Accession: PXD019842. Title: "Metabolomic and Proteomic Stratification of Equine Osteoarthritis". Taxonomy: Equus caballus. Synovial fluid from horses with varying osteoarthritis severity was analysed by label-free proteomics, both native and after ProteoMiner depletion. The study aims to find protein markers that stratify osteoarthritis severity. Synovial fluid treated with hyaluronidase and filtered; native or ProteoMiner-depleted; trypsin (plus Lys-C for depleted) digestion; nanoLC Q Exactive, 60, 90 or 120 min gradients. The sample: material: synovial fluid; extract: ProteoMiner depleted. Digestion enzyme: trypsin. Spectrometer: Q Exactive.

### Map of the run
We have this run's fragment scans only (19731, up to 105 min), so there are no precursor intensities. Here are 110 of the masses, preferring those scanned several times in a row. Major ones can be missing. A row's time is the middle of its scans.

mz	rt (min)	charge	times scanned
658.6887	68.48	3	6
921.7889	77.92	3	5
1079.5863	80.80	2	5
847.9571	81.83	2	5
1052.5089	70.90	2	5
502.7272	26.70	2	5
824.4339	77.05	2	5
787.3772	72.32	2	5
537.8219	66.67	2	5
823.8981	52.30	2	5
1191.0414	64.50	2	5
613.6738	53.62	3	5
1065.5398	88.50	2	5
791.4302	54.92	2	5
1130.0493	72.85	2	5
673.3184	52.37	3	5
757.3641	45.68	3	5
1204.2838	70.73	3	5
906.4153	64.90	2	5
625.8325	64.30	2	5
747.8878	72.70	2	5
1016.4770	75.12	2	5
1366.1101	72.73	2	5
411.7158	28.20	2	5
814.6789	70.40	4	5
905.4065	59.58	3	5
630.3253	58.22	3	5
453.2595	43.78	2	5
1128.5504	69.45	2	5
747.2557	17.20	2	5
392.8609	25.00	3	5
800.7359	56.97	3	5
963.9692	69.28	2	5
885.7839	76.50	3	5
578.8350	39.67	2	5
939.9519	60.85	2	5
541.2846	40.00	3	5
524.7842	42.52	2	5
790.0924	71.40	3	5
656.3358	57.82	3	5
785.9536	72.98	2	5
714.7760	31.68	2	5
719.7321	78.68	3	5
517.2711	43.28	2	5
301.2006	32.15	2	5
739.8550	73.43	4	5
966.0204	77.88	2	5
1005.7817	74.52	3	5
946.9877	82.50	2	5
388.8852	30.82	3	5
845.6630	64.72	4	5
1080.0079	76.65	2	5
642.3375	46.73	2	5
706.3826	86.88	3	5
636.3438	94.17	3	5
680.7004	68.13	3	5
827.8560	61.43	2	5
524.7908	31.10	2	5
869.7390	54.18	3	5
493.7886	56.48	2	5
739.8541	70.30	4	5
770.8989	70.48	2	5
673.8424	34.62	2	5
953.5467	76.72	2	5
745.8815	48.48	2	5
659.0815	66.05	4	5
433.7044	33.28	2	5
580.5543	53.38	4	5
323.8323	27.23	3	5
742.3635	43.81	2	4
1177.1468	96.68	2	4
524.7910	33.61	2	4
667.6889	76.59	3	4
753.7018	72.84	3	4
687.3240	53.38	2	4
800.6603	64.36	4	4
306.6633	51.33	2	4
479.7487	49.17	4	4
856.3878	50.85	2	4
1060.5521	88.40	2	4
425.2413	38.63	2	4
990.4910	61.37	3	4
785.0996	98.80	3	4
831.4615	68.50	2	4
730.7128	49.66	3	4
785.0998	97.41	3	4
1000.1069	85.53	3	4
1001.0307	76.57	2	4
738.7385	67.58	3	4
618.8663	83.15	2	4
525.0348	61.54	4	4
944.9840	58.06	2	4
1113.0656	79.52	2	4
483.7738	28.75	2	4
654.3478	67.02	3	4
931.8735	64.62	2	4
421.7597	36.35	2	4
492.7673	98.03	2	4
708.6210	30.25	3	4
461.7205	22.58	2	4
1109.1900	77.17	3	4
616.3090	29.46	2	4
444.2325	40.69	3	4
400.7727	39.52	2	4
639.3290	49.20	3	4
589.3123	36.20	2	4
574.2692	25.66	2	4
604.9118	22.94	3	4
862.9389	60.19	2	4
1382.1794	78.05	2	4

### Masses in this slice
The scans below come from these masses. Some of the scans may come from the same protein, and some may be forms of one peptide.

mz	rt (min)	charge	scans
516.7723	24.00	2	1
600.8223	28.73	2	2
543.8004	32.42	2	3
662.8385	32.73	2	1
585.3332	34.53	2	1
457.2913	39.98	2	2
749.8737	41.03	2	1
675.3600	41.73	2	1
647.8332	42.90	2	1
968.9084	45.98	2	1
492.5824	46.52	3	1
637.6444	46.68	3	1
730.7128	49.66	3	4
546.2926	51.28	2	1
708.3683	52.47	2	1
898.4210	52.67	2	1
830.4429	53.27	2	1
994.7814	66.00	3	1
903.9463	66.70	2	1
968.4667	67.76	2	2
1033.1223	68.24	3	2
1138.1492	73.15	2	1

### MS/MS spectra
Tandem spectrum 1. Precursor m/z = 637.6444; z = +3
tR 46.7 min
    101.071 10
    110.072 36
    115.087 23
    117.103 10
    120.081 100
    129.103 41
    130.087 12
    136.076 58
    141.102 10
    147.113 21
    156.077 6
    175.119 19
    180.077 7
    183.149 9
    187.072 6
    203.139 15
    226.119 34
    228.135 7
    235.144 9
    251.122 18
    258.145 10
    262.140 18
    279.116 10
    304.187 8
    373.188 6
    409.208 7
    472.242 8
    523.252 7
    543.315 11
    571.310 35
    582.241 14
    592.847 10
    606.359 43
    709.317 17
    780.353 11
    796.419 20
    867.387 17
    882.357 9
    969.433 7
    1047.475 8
Fragment annotation: 147.11 y1 +K; 262.14 y2 +D; 409.21 y3 +F; 523.25 y4 +N; 709.32 y6 +GE; 780.35 y7 +A; 867.39 y8 +S; 258.15 b2 +KE; 472.24 b4 +DV; 571.31 b5 +V; 796.42 b7 +PQ; 129.10 y1-H2O; 130.09 y1-NH3; 543.32 a5; 373.19 int(PQF); 101.07 imm Q; 120.08 imm F
Proposed sequence: KEDVVPQFTSAGENFDK, probability 99%
Protein: Cytosol aminopeptidase (LAP3, A0A3Q2HRL1)

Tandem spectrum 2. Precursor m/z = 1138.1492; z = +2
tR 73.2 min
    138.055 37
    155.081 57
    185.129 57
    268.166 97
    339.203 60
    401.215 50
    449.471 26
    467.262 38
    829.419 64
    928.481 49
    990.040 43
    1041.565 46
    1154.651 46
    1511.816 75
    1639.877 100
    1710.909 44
Fragment annotation: 401.22 y3 +PER; 829.42 y7; 928.48 y8 +V; 1041.57 y9 +L; 1154.65 y10 +L; 1511.82 y14; 1639.88 y16 +GA; 1710.91 y17 +A; 185.13 b2 +IA; 155.08 int(PG); 268.17 int(LPG); 339.20 int(ALPG); 467.26 int(PGLAGA)
Proposed sequence: IALPGLAGAGNSVLLVSNLNPER, probability 90%
Protein: Polypyrimidine tract-binding protein 1 (PTBP1, A0A5F5PM08)

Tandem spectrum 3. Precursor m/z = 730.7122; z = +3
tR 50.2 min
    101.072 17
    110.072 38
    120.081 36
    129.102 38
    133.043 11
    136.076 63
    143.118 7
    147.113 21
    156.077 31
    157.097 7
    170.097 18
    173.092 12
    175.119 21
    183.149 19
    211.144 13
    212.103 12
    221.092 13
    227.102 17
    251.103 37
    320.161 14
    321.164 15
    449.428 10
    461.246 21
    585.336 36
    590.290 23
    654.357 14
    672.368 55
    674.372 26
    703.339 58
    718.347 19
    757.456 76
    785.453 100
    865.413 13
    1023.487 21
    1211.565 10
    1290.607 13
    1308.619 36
Fragment annotation: 175.12 y1 +R; 461.25 y4 +AQS; 590.29 y5 +E; 718.35 y6 +Q; 865.41 y7 +F; 1023.49 y9 +GT; 1211.57 y11 +ST; 1308.62 y12 +P; 703.34 y13(2+) +P; 585.34 b5; 672.37 b6 +S; 785.45 b7 +L; 1290.61 y12-H2O; 654.36 b6-H2O; 757.46 a7; 183.15 int(LP-CO); 211.14 int(LP); 101.07 imm Q; 120.08 imm F
Proposed sequence: RLLSDSLPPSTGTFQEAQSR, probability 99%
Protein: Talin 1 (TLN1, A0A9L0T6A2)

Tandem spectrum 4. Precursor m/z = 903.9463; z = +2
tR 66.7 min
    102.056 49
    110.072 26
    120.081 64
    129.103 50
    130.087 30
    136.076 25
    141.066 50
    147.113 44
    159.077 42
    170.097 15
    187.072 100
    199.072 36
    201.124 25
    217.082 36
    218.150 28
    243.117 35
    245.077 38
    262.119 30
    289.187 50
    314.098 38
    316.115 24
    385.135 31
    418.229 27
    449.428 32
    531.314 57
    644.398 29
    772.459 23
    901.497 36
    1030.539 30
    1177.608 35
Fragment annotation: 147.11 y1 +K; 218.15 y2 +A; 289.19 y3 +A; 418.23 y4 +E; 531.31 y5 +L; 644.40 y6 +I; 772.46 y7 +Q; 901.50 y8 +E; 1030.54 y9 +E; 1177.61 y10 +F; 187.07 b2 +AD; 316.12 b3 +E; 129.10 y1-H2O; 130.09 y1-NH3; 201.12 y2-NH3; 385.14 b4-H2O; 159.08 a2; 199.07 int(ES-H2O); 217.08 int(ES); 245.08 int(DE); 262.12 int(NF); 102.06 imm E; 120.08 imm F
Proposed sequence: ADESLNFEEQILEAAK, probability 99%
Protein: Talin 1 (TLN1, A0A9L0T6A2)

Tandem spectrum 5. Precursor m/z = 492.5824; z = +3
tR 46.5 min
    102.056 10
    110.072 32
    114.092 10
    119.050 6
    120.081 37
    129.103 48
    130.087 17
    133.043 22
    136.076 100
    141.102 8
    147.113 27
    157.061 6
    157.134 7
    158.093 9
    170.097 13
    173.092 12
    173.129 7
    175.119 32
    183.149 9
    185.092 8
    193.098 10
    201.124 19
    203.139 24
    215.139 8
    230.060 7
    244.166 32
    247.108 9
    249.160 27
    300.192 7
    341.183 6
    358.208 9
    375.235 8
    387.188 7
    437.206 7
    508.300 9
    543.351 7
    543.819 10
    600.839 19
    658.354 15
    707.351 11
Fragment annotation: 175.12 y1 +R; 375.24 y3 +TV; 508.30 y8(2+); 543.82 y9(2+) +A; 600.84 y10(2+) +N; 658.35 y11(2+) +D; 158.09 y1-NH3; 358.21 y3-NH3; 133.04 a1; 102.06 imm E
Proposed sequence: C[+57.0215]DNALRELETVR, probability 99%
Protein: Talin 1 (TLN1, A0A9L0T6A2)

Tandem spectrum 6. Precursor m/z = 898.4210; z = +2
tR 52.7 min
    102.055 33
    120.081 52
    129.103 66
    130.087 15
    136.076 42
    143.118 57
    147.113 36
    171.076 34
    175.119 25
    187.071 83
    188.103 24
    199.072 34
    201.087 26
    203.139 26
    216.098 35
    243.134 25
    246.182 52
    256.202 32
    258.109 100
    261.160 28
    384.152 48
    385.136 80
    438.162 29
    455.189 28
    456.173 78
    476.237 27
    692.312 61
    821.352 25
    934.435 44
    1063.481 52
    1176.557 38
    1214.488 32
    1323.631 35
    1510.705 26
Fragment annotation: 147.11 y1 +K; 246.18 y2 +V; 476.24 y4 +DD; 692.31 y6 +SE; 821.35 y7 +E; 934.44 y8 +L; 1063.48 y9 +E; 1176.56 y10 +I; 1323.63 y11 +F; 216.10 b2 +QS; 129.10 y1-H2O; 130.09 y1-NH3; 199.07 b2-NH3; 384.15 b4-H2O; 385.14 b4-NH3; 455.19 b5-H2O; 456.17 b5-NH3; 188.10 a2; 187.07 int(GE); 201.09 int(EA); 243.13 int(IE); 258.11 int(GEA); 261.16 int(FI); 102.06 imm E; 120.08 imm F
Proposed sequence: QSGEAFIELESEDDVK, probability 99%
Protein: Heterogeneous nuclear ribonucleoprotein F (HNRNPF, F6X7G5)

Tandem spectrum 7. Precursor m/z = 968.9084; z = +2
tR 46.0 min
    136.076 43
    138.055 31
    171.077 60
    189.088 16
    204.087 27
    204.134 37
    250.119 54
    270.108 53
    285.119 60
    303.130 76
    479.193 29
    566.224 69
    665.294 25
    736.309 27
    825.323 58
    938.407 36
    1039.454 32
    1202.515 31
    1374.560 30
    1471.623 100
Fragment annotation: 204.13 y2 +GK; 479.19 y4 +C[+57.0215]D; 566.22 y5 +S; 665.29 y6 +V; 825.32 y7 +C[+57.0215]; 938.41 y8 +L; 1039.45 y9 +T; 1202.52 y10 +Y; 1374.56 y12 +GD; 1471.62 y13 +P; 736.31 y13(2+); 189.09 b2 +ST; 303.13 b3 +N; 171.08 b2-H2O; 285.12 b3-H2O; 270.11 int(PGD); 136.08 imm Y
Proposed sequence: STNYPGDYTLC[+57.0215]VSC[+57.0215]DGK, probability 99%
Protein: Tyrosine-protein kinase (CSK, A0A3Q2HGY5)

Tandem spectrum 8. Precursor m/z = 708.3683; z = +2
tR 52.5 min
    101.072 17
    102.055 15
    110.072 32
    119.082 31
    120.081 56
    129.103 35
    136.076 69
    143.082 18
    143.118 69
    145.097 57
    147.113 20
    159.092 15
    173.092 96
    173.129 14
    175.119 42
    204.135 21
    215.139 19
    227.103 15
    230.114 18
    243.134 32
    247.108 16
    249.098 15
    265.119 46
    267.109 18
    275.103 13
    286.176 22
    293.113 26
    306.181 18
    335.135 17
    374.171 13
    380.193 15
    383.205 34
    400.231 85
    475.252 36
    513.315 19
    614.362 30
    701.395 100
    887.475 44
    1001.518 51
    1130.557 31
Fragment annotation: 175.12 y1 +R; 400.23 y4 +PGA; 513.32 y5 +L; 614.36 y6 +T; 701.40 y7 +S; 887.48 y8 +W; 1001.52 y9 +N; 1130.56 y10 +E; 173.09 b2 +TA; 286.18 b3 +L; 383.21 y4-NH3; 145.10 a2; 215.14 int(TL); 243.13 int(LE); 102.06 imm E; 159.09 imm W
Proposed sequence: TALENWSTLPGAR, probability 99%
Protein: Aldehyde dehydrogenase family 16 member A1 (ALDH16A1, A0A9L0TI87)

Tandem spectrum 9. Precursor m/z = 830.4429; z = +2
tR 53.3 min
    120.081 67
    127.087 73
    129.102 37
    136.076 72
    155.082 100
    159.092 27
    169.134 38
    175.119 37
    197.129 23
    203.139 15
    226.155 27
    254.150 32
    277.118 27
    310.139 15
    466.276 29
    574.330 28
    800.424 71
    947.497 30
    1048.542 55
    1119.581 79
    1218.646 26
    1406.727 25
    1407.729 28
Fragment annotation: 175.12 y1 +R; 574.33 y6; 800.42 y8 +PE; 947.50 y9 +F; 1048.54 y10 +T; 1119.58 y11 +A; 1218.65 y12 +V; 1406.73 y14 +ST; 155.08 b2 +GP; 254.15 b3 +V; 127.09 a2; 226.16 a3; 169.13 int(PV-CO); 197.13 int(PV); 120.08 imm F; 1407.73 y14+i
Proposed sequence: GPVSTVATFPEGATLGR, probability 99%
Protein: Perilipin-4 (PLIN4, A0A3Q2LFC7)

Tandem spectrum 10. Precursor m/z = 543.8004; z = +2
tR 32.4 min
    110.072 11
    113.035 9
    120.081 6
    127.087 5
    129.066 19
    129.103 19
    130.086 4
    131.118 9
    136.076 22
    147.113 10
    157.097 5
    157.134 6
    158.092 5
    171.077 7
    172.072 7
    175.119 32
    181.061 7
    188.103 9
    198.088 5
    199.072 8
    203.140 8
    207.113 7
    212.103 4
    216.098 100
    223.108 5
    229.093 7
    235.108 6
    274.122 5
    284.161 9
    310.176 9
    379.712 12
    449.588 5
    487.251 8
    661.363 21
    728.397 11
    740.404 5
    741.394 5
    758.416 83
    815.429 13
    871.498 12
Fragment annotation: 175.12 y1 +R; 661.36 y6; 758.42 y7 +P; 379.71 y7(2+); 871.50 y8 +L; 216.10 b2 +TN; 158.09 y1-NH3; 740.40 y7-H2O; 741.39 y7-NH3; 198.09 b2-H2O; 199.07 b2-NH3; 188.10 a2
Proposed sequence: TNLPSNTALR, probability 90%
Protein: Aldehyde oxidase 1 (LOC100146833, F7CE68)

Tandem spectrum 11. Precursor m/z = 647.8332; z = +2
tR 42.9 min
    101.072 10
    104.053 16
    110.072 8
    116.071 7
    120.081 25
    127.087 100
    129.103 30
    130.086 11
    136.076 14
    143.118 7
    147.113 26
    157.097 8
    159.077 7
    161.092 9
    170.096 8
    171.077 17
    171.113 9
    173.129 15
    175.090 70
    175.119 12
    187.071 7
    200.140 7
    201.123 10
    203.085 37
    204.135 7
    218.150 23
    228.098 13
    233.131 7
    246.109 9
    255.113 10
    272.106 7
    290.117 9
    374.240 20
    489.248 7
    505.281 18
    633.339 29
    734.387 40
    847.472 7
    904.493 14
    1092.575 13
Fragment annotation: 147.11 y1 +K; 218.15 y2 +A; 374.24 y4 +GV; 505.28 y5 +M; 633.34 y7 +GA; 734.39 y8 +T; 847.47 y9 +L; 904.49 y10 +G; 1092.58 y12 +ST; 203.09 b2 +AM; 290.12 b3 +S; 129.10 y1-H2O; 130.09 y1-NH3; 200.14 y2-H2O; 201.12 y2-NH3; 272.11 b3-H2O; 175.09 a2; 143.12 int(GL-CO); 157.10 int(GV); 159.08 int(TG); 171.11 int(GL); 228.10 int(STG-H2O); 246.11 int(STG); 104.05 imm M
Proposed sequence: AMSTGLTGAMGVAK, probability 99%
Protein: Perilipin-4 (PLIN4, A0A3Q2LFC7)

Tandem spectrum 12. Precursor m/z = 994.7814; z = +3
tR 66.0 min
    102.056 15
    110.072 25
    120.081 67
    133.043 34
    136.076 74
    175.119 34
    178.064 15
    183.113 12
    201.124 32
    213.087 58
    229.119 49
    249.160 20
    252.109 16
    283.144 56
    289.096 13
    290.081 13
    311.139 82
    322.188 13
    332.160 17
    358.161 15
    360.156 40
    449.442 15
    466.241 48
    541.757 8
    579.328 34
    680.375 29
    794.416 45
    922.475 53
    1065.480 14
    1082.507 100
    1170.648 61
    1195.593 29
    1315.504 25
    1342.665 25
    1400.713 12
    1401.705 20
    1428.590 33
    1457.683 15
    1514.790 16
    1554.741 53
Fragment annotation: 175.12 y1 +R; 322.19 y2 +F; 466.24 y4 +GS; 579.33 y5 +L; 680.38 y6 +T; 794.42 y7 +N; 922.48 y8 +Q; 1082.51 y9 +C[+57.0215]; 541.76 y9(2+); 1195.59 y10 +I; 1342.67 y11 +F; 1457.68 y12 +D; 1554.74 y13 +P; 229.12 b2 +ID; 358.16 b3 +E; 1315.50 b11; 1428.59 b12 +L; 1065.48 y9-NH3; 201.12 a2; 213.09 int(PD); 252.11 int(HN); 289.10 int(C[+57.0215]Q); 290.08 int(EC[+57.0215]); 360.16 int(PDF); 102.06 imm E; 110.07 imm H; 120.08 imm F; 133.04 imm C(cam)
Proposed sequence: IDEC[+57.0215]ESGIHNC[+57.0215]LPDFIC[+57.0215]QNTLGSFR, probability 99%
Protein: Fibulin-1 (FBLN1, A0A3Q2GXX5)

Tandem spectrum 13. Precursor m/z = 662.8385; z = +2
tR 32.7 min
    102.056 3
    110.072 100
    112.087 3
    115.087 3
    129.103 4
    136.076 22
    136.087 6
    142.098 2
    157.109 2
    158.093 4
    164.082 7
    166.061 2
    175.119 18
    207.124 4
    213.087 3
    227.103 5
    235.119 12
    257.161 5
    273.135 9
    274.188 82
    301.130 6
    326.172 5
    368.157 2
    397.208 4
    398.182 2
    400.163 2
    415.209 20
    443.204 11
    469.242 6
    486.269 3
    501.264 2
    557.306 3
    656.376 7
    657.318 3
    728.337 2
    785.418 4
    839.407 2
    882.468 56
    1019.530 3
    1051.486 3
Fragment annotation: 175.12 y1 +R; 274.19 y2 +V; 486.27 y4 +PD; 557.31 y5 +A; 656.38 y6 +V; 785.42 y7 +E; 882.47 y8 +P; 1019.53 y9 +H; 443.20 b4; 839.41 b8; 1051.49 b10 +PD; 157.11 y1-H2O; 158.09 y1-NH3; 257.16 y2-NH3; 469.24 y4-NH3; 501.26 y9-H2O(2+); 115.09 a2; 415.21 a4; 207.12 int(HP-CO); 213.09 int(PD); 227.10 int(PE); 235.12 int(HP); 273.14 int(YH-CO); 301.13 int(YH); 326.17 int(PEV); 397.21 int(PEVA); 398.18 int(YHP); 102.06 imm E; 110.07 imm H; 112.09 imm R-NH3; 136.08 imm Y
Proposed sequence: AAYHPEVAPDVR, probability 99%
Protein: Talin 1 (TLN1, A0A9L0T6A2)

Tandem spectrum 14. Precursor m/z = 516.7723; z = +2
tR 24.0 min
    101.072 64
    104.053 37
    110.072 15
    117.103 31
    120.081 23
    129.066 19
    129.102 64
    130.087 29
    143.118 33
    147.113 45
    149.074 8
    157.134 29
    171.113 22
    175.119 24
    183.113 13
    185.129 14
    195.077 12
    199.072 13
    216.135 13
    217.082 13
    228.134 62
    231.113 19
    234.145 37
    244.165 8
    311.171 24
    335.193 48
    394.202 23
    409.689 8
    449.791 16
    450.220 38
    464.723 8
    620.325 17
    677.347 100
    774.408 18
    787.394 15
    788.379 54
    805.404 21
Fragment annotation: 147.11 y1 +K; 234.15 y2 +S; 335.19 y3 +T; 450.22 y4 +D; 620.33 y6 +GL; 677.35 y7 +G; 805.40 y8 +Q; 129.07 b2 +GA; 228.13 b3 +V; 129.10 y1-H2O; 130.09 y1-NH3; 216.14 y2-H2O; 787.39 y8-H2O; 788.38 y8-NH3; 394.20 y8-H2O(2+); 101.07 a2; 143.12 int(AV-CO); 171.11 int(AV); 199.07 int(DT-H2O); 217.08 int(DT)
Proposed sequence: GAVQGGLDTSK, probability 99%
Protein: Perilipin-4 (PLIN4, A0A3Q2LFC7)

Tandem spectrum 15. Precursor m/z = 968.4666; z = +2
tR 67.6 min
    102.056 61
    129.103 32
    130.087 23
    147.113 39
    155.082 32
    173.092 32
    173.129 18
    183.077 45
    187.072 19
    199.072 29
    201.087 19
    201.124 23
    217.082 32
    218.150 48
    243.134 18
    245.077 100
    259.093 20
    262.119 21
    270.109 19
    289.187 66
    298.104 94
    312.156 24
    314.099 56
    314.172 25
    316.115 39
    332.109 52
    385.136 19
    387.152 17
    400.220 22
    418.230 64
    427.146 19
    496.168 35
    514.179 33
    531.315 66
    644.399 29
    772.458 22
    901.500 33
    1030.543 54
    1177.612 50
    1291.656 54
Compared with scan 4, this peptide measures about 129.04 Da heavier. Shared peaks include that scan's y3, y4, y5, y6, y7, y8, y9 and y10. Moved by the same mass: that scan's b2 to 316.12 (b3 here).
Fragment annotation: 147.11 y1 +K; 218.15 y2 +A; 289.19 y3 +A; 418.23 y4 +E; 531.32 y5 +L; 644.40 y6 +I; 772.46 y7 +Q; 901.50 y8 +E; 1030.54 y9 +E; 1177.61 y10 +F; 1291.66 y11 +N; 201.09 b2 +EA; 316.12 b3 +D; 129.10 y1-H2O; 130.09 y1-NH3; 201.12 y2-NH3; 400.22 y4-H2O; 183.08 b2-H2O; 298.10 b3-H2O; 427.15 b4-H2O; 514.18 b5-H2O; 102.06 a1; 173.09 a2; 187.07 int(AD); 199.07 int(ES-H2O); 217.08 int(ES); 243.13 int(LE); 245.08 int(DE); 259.09 int(EE); 262.12 int(NF); 314.10 int(DES-H2O); 314.17 int(LEA); 332.11 int(DES); 387.15 int(EEQ)
Proposed sequence: EADESLNFEEQILEAAK, probability 99%
Protein: Talin 1 (TLN1, A0A9L0T6A2)

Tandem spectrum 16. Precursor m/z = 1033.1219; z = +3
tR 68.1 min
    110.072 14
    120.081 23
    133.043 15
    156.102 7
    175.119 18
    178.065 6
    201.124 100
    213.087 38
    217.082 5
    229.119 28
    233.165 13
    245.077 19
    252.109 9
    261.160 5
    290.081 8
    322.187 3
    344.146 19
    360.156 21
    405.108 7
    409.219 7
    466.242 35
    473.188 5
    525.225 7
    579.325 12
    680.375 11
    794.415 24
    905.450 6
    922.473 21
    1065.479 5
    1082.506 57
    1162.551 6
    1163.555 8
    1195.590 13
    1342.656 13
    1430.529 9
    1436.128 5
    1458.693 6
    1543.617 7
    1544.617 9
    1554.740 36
Compared with scan 12, this peptide measures about 115.02 Da heavier. Recurring here: that scan's y5, y6, y7, y8, y9, y10, y11 and y13. Moved by the same mass: scan 12's b2 to 344.15 (b3 here), b3 to 473.19 (b4 here), b11 to 1430.53 (b12 here), b12 to 1543.62 (b13 here).
Fragment annotation: 175.12 y1 +R; 322.19 y2 +F; 409.22 y3 +S; 466.24 y4 +G; 579.33 y5 +L; 680.38 y6 +T; 794.42 y7 +N; 922.47 y8 +Q; 1082.51 y9 +C[+57.0215]; 1195.59 y10 +I; 1342.66 y11 +F; 1554.74 y13 +PD; 229.12 b2 +DI; 344.15 b3 +D; 473.19 b4 +E; 1430.53 b12; 1543.62 b13 +L; 905.45 y8-NH3; 1065.48 y9-NH3; 201.12 a2; 213.09 int(PD); 217.08 int(ES); 233.17 int(FI-CO); 245.08 int(DE); 252.11 int(HN); 261.16 int(FI); 290.08 int(EC[+57.0215]); 360.16 int(PDF); 405.11 int(DEC[+57.0215]); 525.23 int(IHNC[+57.0215]); 110.07 imm H; 120.08 imm F; 133.04 imm C(cam); 1544.62 b13+i
Proposed sequence: DIDEC[+57.0215]ESGIHNC[+57.0215]LPDFIC[+57.0215]QNTLGSFR, probability 99%
Protein: Fibulin-1 (FBLN1, A0A3Q2GXX5)

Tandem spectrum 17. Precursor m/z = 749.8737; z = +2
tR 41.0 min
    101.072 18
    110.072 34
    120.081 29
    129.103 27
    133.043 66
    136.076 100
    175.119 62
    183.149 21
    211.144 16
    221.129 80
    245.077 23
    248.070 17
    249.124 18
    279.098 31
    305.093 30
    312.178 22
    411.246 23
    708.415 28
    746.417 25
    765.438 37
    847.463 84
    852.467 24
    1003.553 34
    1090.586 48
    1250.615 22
Fragment annotation: 175.12 y1 +R; 746.42 y7; 847.46 y8 +T; 1003.55 y10 +GV; 1090.59 y11 +S; 1250.62 y12 +C[+57.0215]; 249.12 b2 +TF; 221.13 a2; 248.07 int(C[+57.0215]S); 305.09 int(C[+57.0215]SG); 120.08 imm F; 133.04 imm C(cam)
Proposed sequence: TFC[+57.0215]SGVTSTVNVAR, probability 90%
Protein: Perilipin-4 (PLIN4, A0A3Q2LFC7)

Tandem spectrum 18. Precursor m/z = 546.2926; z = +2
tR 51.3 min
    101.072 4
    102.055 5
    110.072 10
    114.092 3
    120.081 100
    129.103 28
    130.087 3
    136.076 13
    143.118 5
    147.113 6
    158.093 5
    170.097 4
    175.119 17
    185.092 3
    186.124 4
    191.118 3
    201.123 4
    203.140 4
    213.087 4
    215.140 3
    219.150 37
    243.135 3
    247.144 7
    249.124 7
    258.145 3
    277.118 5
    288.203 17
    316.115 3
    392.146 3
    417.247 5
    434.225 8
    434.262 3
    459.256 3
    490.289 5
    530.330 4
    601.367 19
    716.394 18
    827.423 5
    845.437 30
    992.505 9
Fragment annotation: 175.12 y1 +R; 288.20 y2 +I; 417.25 y3 +E; 530.33 y4 +L; 601.37 y5 +A; 716.39 y6 +D; 845.44 y7 +E; 992.51 y8 +F; 247.14 b2 +VF; 158.09 y1-NH3; 827.42 y7-H2O; 219.15 a2; 215.14 int(LE-CO); 243.14 int(LE); 249.12 int(FE-CO); 277.12 int(FE); 316.12 int(EDA); 392.15 int(FED); 102.06 imm E; 120.08 imm F
Proposed sequence: VFEDALEIR, probability 99%
Protein: Nucleolin (NCL, F6X3K0)

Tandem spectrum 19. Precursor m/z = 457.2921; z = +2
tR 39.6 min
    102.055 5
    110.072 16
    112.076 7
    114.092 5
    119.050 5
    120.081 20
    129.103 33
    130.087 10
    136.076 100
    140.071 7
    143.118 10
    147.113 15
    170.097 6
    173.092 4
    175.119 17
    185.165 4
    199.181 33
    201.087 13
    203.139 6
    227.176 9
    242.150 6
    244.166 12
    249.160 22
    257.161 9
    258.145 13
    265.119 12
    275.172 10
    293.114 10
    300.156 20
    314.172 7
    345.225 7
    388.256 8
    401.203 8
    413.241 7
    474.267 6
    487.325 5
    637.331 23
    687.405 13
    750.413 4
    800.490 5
Fragment annotation: 147.11 y1 +K; 275.17 y2 +Q; 388.26 y3 +I; 487.33 y4 +V; 244.17 y4(2+); 687.41 y6 +AE; 800.49 y7 +L; 227.18 b2 +IL; 129.10 y1-H2O; 130.09 y1-NH3; 257.16 y2-H2O; 258.15 y2-NH3; 199.18 a2; 300.16 int(AEV); 314.17 int(LAE); 413.24 int(LAEV); 102.06 imm E
Proposed sequence: ILAEVIQK, probability 99%
Protein: Aldehyde oxidase 1 (LOC100146833, F7CE68)

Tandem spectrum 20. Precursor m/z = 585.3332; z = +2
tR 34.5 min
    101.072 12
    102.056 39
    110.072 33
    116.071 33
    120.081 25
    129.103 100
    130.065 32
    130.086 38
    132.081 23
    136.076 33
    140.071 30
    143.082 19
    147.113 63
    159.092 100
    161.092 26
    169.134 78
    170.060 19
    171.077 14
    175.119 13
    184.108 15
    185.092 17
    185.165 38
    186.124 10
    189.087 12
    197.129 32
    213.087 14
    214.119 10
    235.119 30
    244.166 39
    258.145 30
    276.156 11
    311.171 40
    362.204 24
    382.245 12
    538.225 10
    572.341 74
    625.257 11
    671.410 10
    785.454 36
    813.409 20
Fragment annotation: 147.11 y1 +K; 362.20 y3 +SQ; 572.34 y5 +PI; 671.41 y6 +V; 785.45 y7 +N; 189.09 b2 +ST; 129.10 y1-H2O; 130.09 y1-NH3; 171.08 b2-H2O; 161.09 a2; 258.15 a3; 311.17 int(PVN); 101.07 imm Q
Proposed sequence: STPVNVPISQK, probability 99%
Protein: Programmed cell death 6-interacting protein (PDCD6IP, A0A3Q2HWB5)

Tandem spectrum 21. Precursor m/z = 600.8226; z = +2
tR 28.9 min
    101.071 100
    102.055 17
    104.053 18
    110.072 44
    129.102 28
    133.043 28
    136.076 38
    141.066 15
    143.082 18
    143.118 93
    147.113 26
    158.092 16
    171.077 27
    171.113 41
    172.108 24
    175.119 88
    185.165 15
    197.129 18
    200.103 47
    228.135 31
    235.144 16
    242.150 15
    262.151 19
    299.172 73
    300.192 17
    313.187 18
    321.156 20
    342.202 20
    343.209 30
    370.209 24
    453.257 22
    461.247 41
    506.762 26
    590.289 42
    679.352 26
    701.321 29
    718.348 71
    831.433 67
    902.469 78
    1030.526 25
Fragment annotation: 175.12 y1 +R; 831.43 y7; 902.47 y8 +A; 1030.53 y9 +Q; 171.11 b2 +AV; 299.17 b3 +Q; 370.21 b4 +A; 158.09 y1-NH3; 506.76 y9-H2O(2+); 143.12 a2; 101.07 imm Q; 102.06 imm E
Proposed sequence: AVQADGQVKER, probability 70%
Protein: Programmed cell death 6-interacting protein (PDCD6IP, A0A3Q2HWB5), if the peptide is right

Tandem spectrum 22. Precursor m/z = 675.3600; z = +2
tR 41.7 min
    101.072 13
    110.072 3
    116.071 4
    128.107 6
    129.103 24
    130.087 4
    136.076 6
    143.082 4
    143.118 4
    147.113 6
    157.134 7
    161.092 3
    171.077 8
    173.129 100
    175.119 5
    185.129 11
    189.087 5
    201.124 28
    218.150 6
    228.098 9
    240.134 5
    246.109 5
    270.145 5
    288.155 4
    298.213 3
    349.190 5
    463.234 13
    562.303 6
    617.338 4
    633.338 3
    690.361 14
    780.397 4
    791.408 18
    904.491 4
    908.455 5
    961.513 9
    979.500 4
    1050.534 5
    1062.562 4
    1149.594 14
Fragment annotation: 147.11 y1 +K; 218.15 y2 +A; 349.19 y3 +M; 463.23 y4 +N; 562.30 y5 +V; 633.34 y6 +A; 690.36 y7 +G; 791.41 y8 +T; 904.49 y9 +L; 961.51 y10 +G; 1062.56 y11 +T; 1149.59 y12 +S; 201.12 b2 +TV; 288.16 b3 +S; 129.10 y1-H2O; 130.09 y1-NH3; 270.15 b3-H2O; 173.13 a2; 161.09 int(ST-CO); 171.08 int(ST-H2O); 189.09 int(ST); 228.10 int(STG-H2O); 246.11 int(STG)
Proposed sequence: TVSTGLTGAVNMAK, probability 99%
Protein: Perilipin-4 (PLIN4, A0A3Q2LFC7)

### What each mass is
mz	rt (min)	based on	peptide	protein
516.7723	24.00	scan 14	GAVQGGLDTSK	PLIN4
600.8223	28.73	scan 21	AVQADGQVKER (uncertain)	PDCD6IP, if the peptide is right
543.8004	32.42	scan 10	TNLPSNTALR	Aldehyde oxidase 1 (F7CE68)
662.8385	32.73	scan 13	AAYHPEVAPDVR	TLN1
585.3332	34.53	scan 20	STPVNVPISQK	PDCD6IP
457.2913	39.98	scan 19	ILAEVIQK	Aldehyde oxidase 1 (F7CE68)
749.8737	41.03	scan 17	TFC[+57.0215]SGVTSTVNVAR	PLIN4
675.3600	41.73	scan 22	TVSTGLTGAVNMAK	PLIN4
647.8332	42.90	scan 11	AMSTGLTGAMGVAK	PLIN4
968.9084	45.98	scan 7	STNYPGDYTLC[+57.0215]VSC[+57.0215]DGK	CSK
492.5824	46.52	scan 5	C[+57.0215]DNALRELETVR	TLN1
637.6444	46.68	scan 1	KEDVVPQFTSAGENFDK	LAP3
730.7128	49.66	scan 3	RLLSDSLPPSTGTFQEAQSR	TLN1
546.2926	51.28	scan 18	VFEDALEIR	NCL
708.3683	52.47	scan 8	TALENWSTLPGAR	ALDH16A1
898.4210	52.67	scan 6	QSGEAFIELESEDDVK	HNRNPF
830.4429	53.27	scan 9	GPVSTVATFPEGATLGR	PLIN4
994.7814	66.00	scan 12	IDEC[+57.0215]ESGIHNC[+57.0215]LPDFIC[+57.0215]QNTLGSFR	FBLN1
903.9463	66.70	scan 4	ADESLNFEEQILEAAK	TLN1
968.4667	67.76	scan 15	EADESLNFEEQILEAAK	TLN1
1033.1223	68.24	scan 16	DIDEC[+57.0215]ESGIHNC[+57.0215]LPDFIC[+57.0215]QNTLGSFR	FBLN1
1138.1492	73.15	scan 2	IALPGLAGAGNSVLLVSNLNPER	PTBP1

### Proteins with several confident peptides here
- Scans 3, 4, 5, 13 and 15: 5 peptides of Talin 1 (TLN1, A0A9L0T6A2). These scans cover residues 1222-1241, 1363-1374, 2222-2233 and 2437-2453 of its 2644 residues.
- Scans 9, 11, 14, 17 and 22: 5 peptides of Perilipin-4 (PLIN4, A0A3Q2LFC7). These scans cover residues 203-216, 401-414, 1028-1052 and 1147-1163 of its 1405 residues.
- Scans 10 and 19: 2 peptides of Aldehyde oxidase 1 (LOC100146833, F7CE68). These scans cover residues 376-383 and 970-979 of its 1384 residues.
- Scans 12 and 16: 2 peptides of Fibulin-1 (FBLN1, A0A3Q2GXX5). These scans cover residues 264-289 of its 705 residues.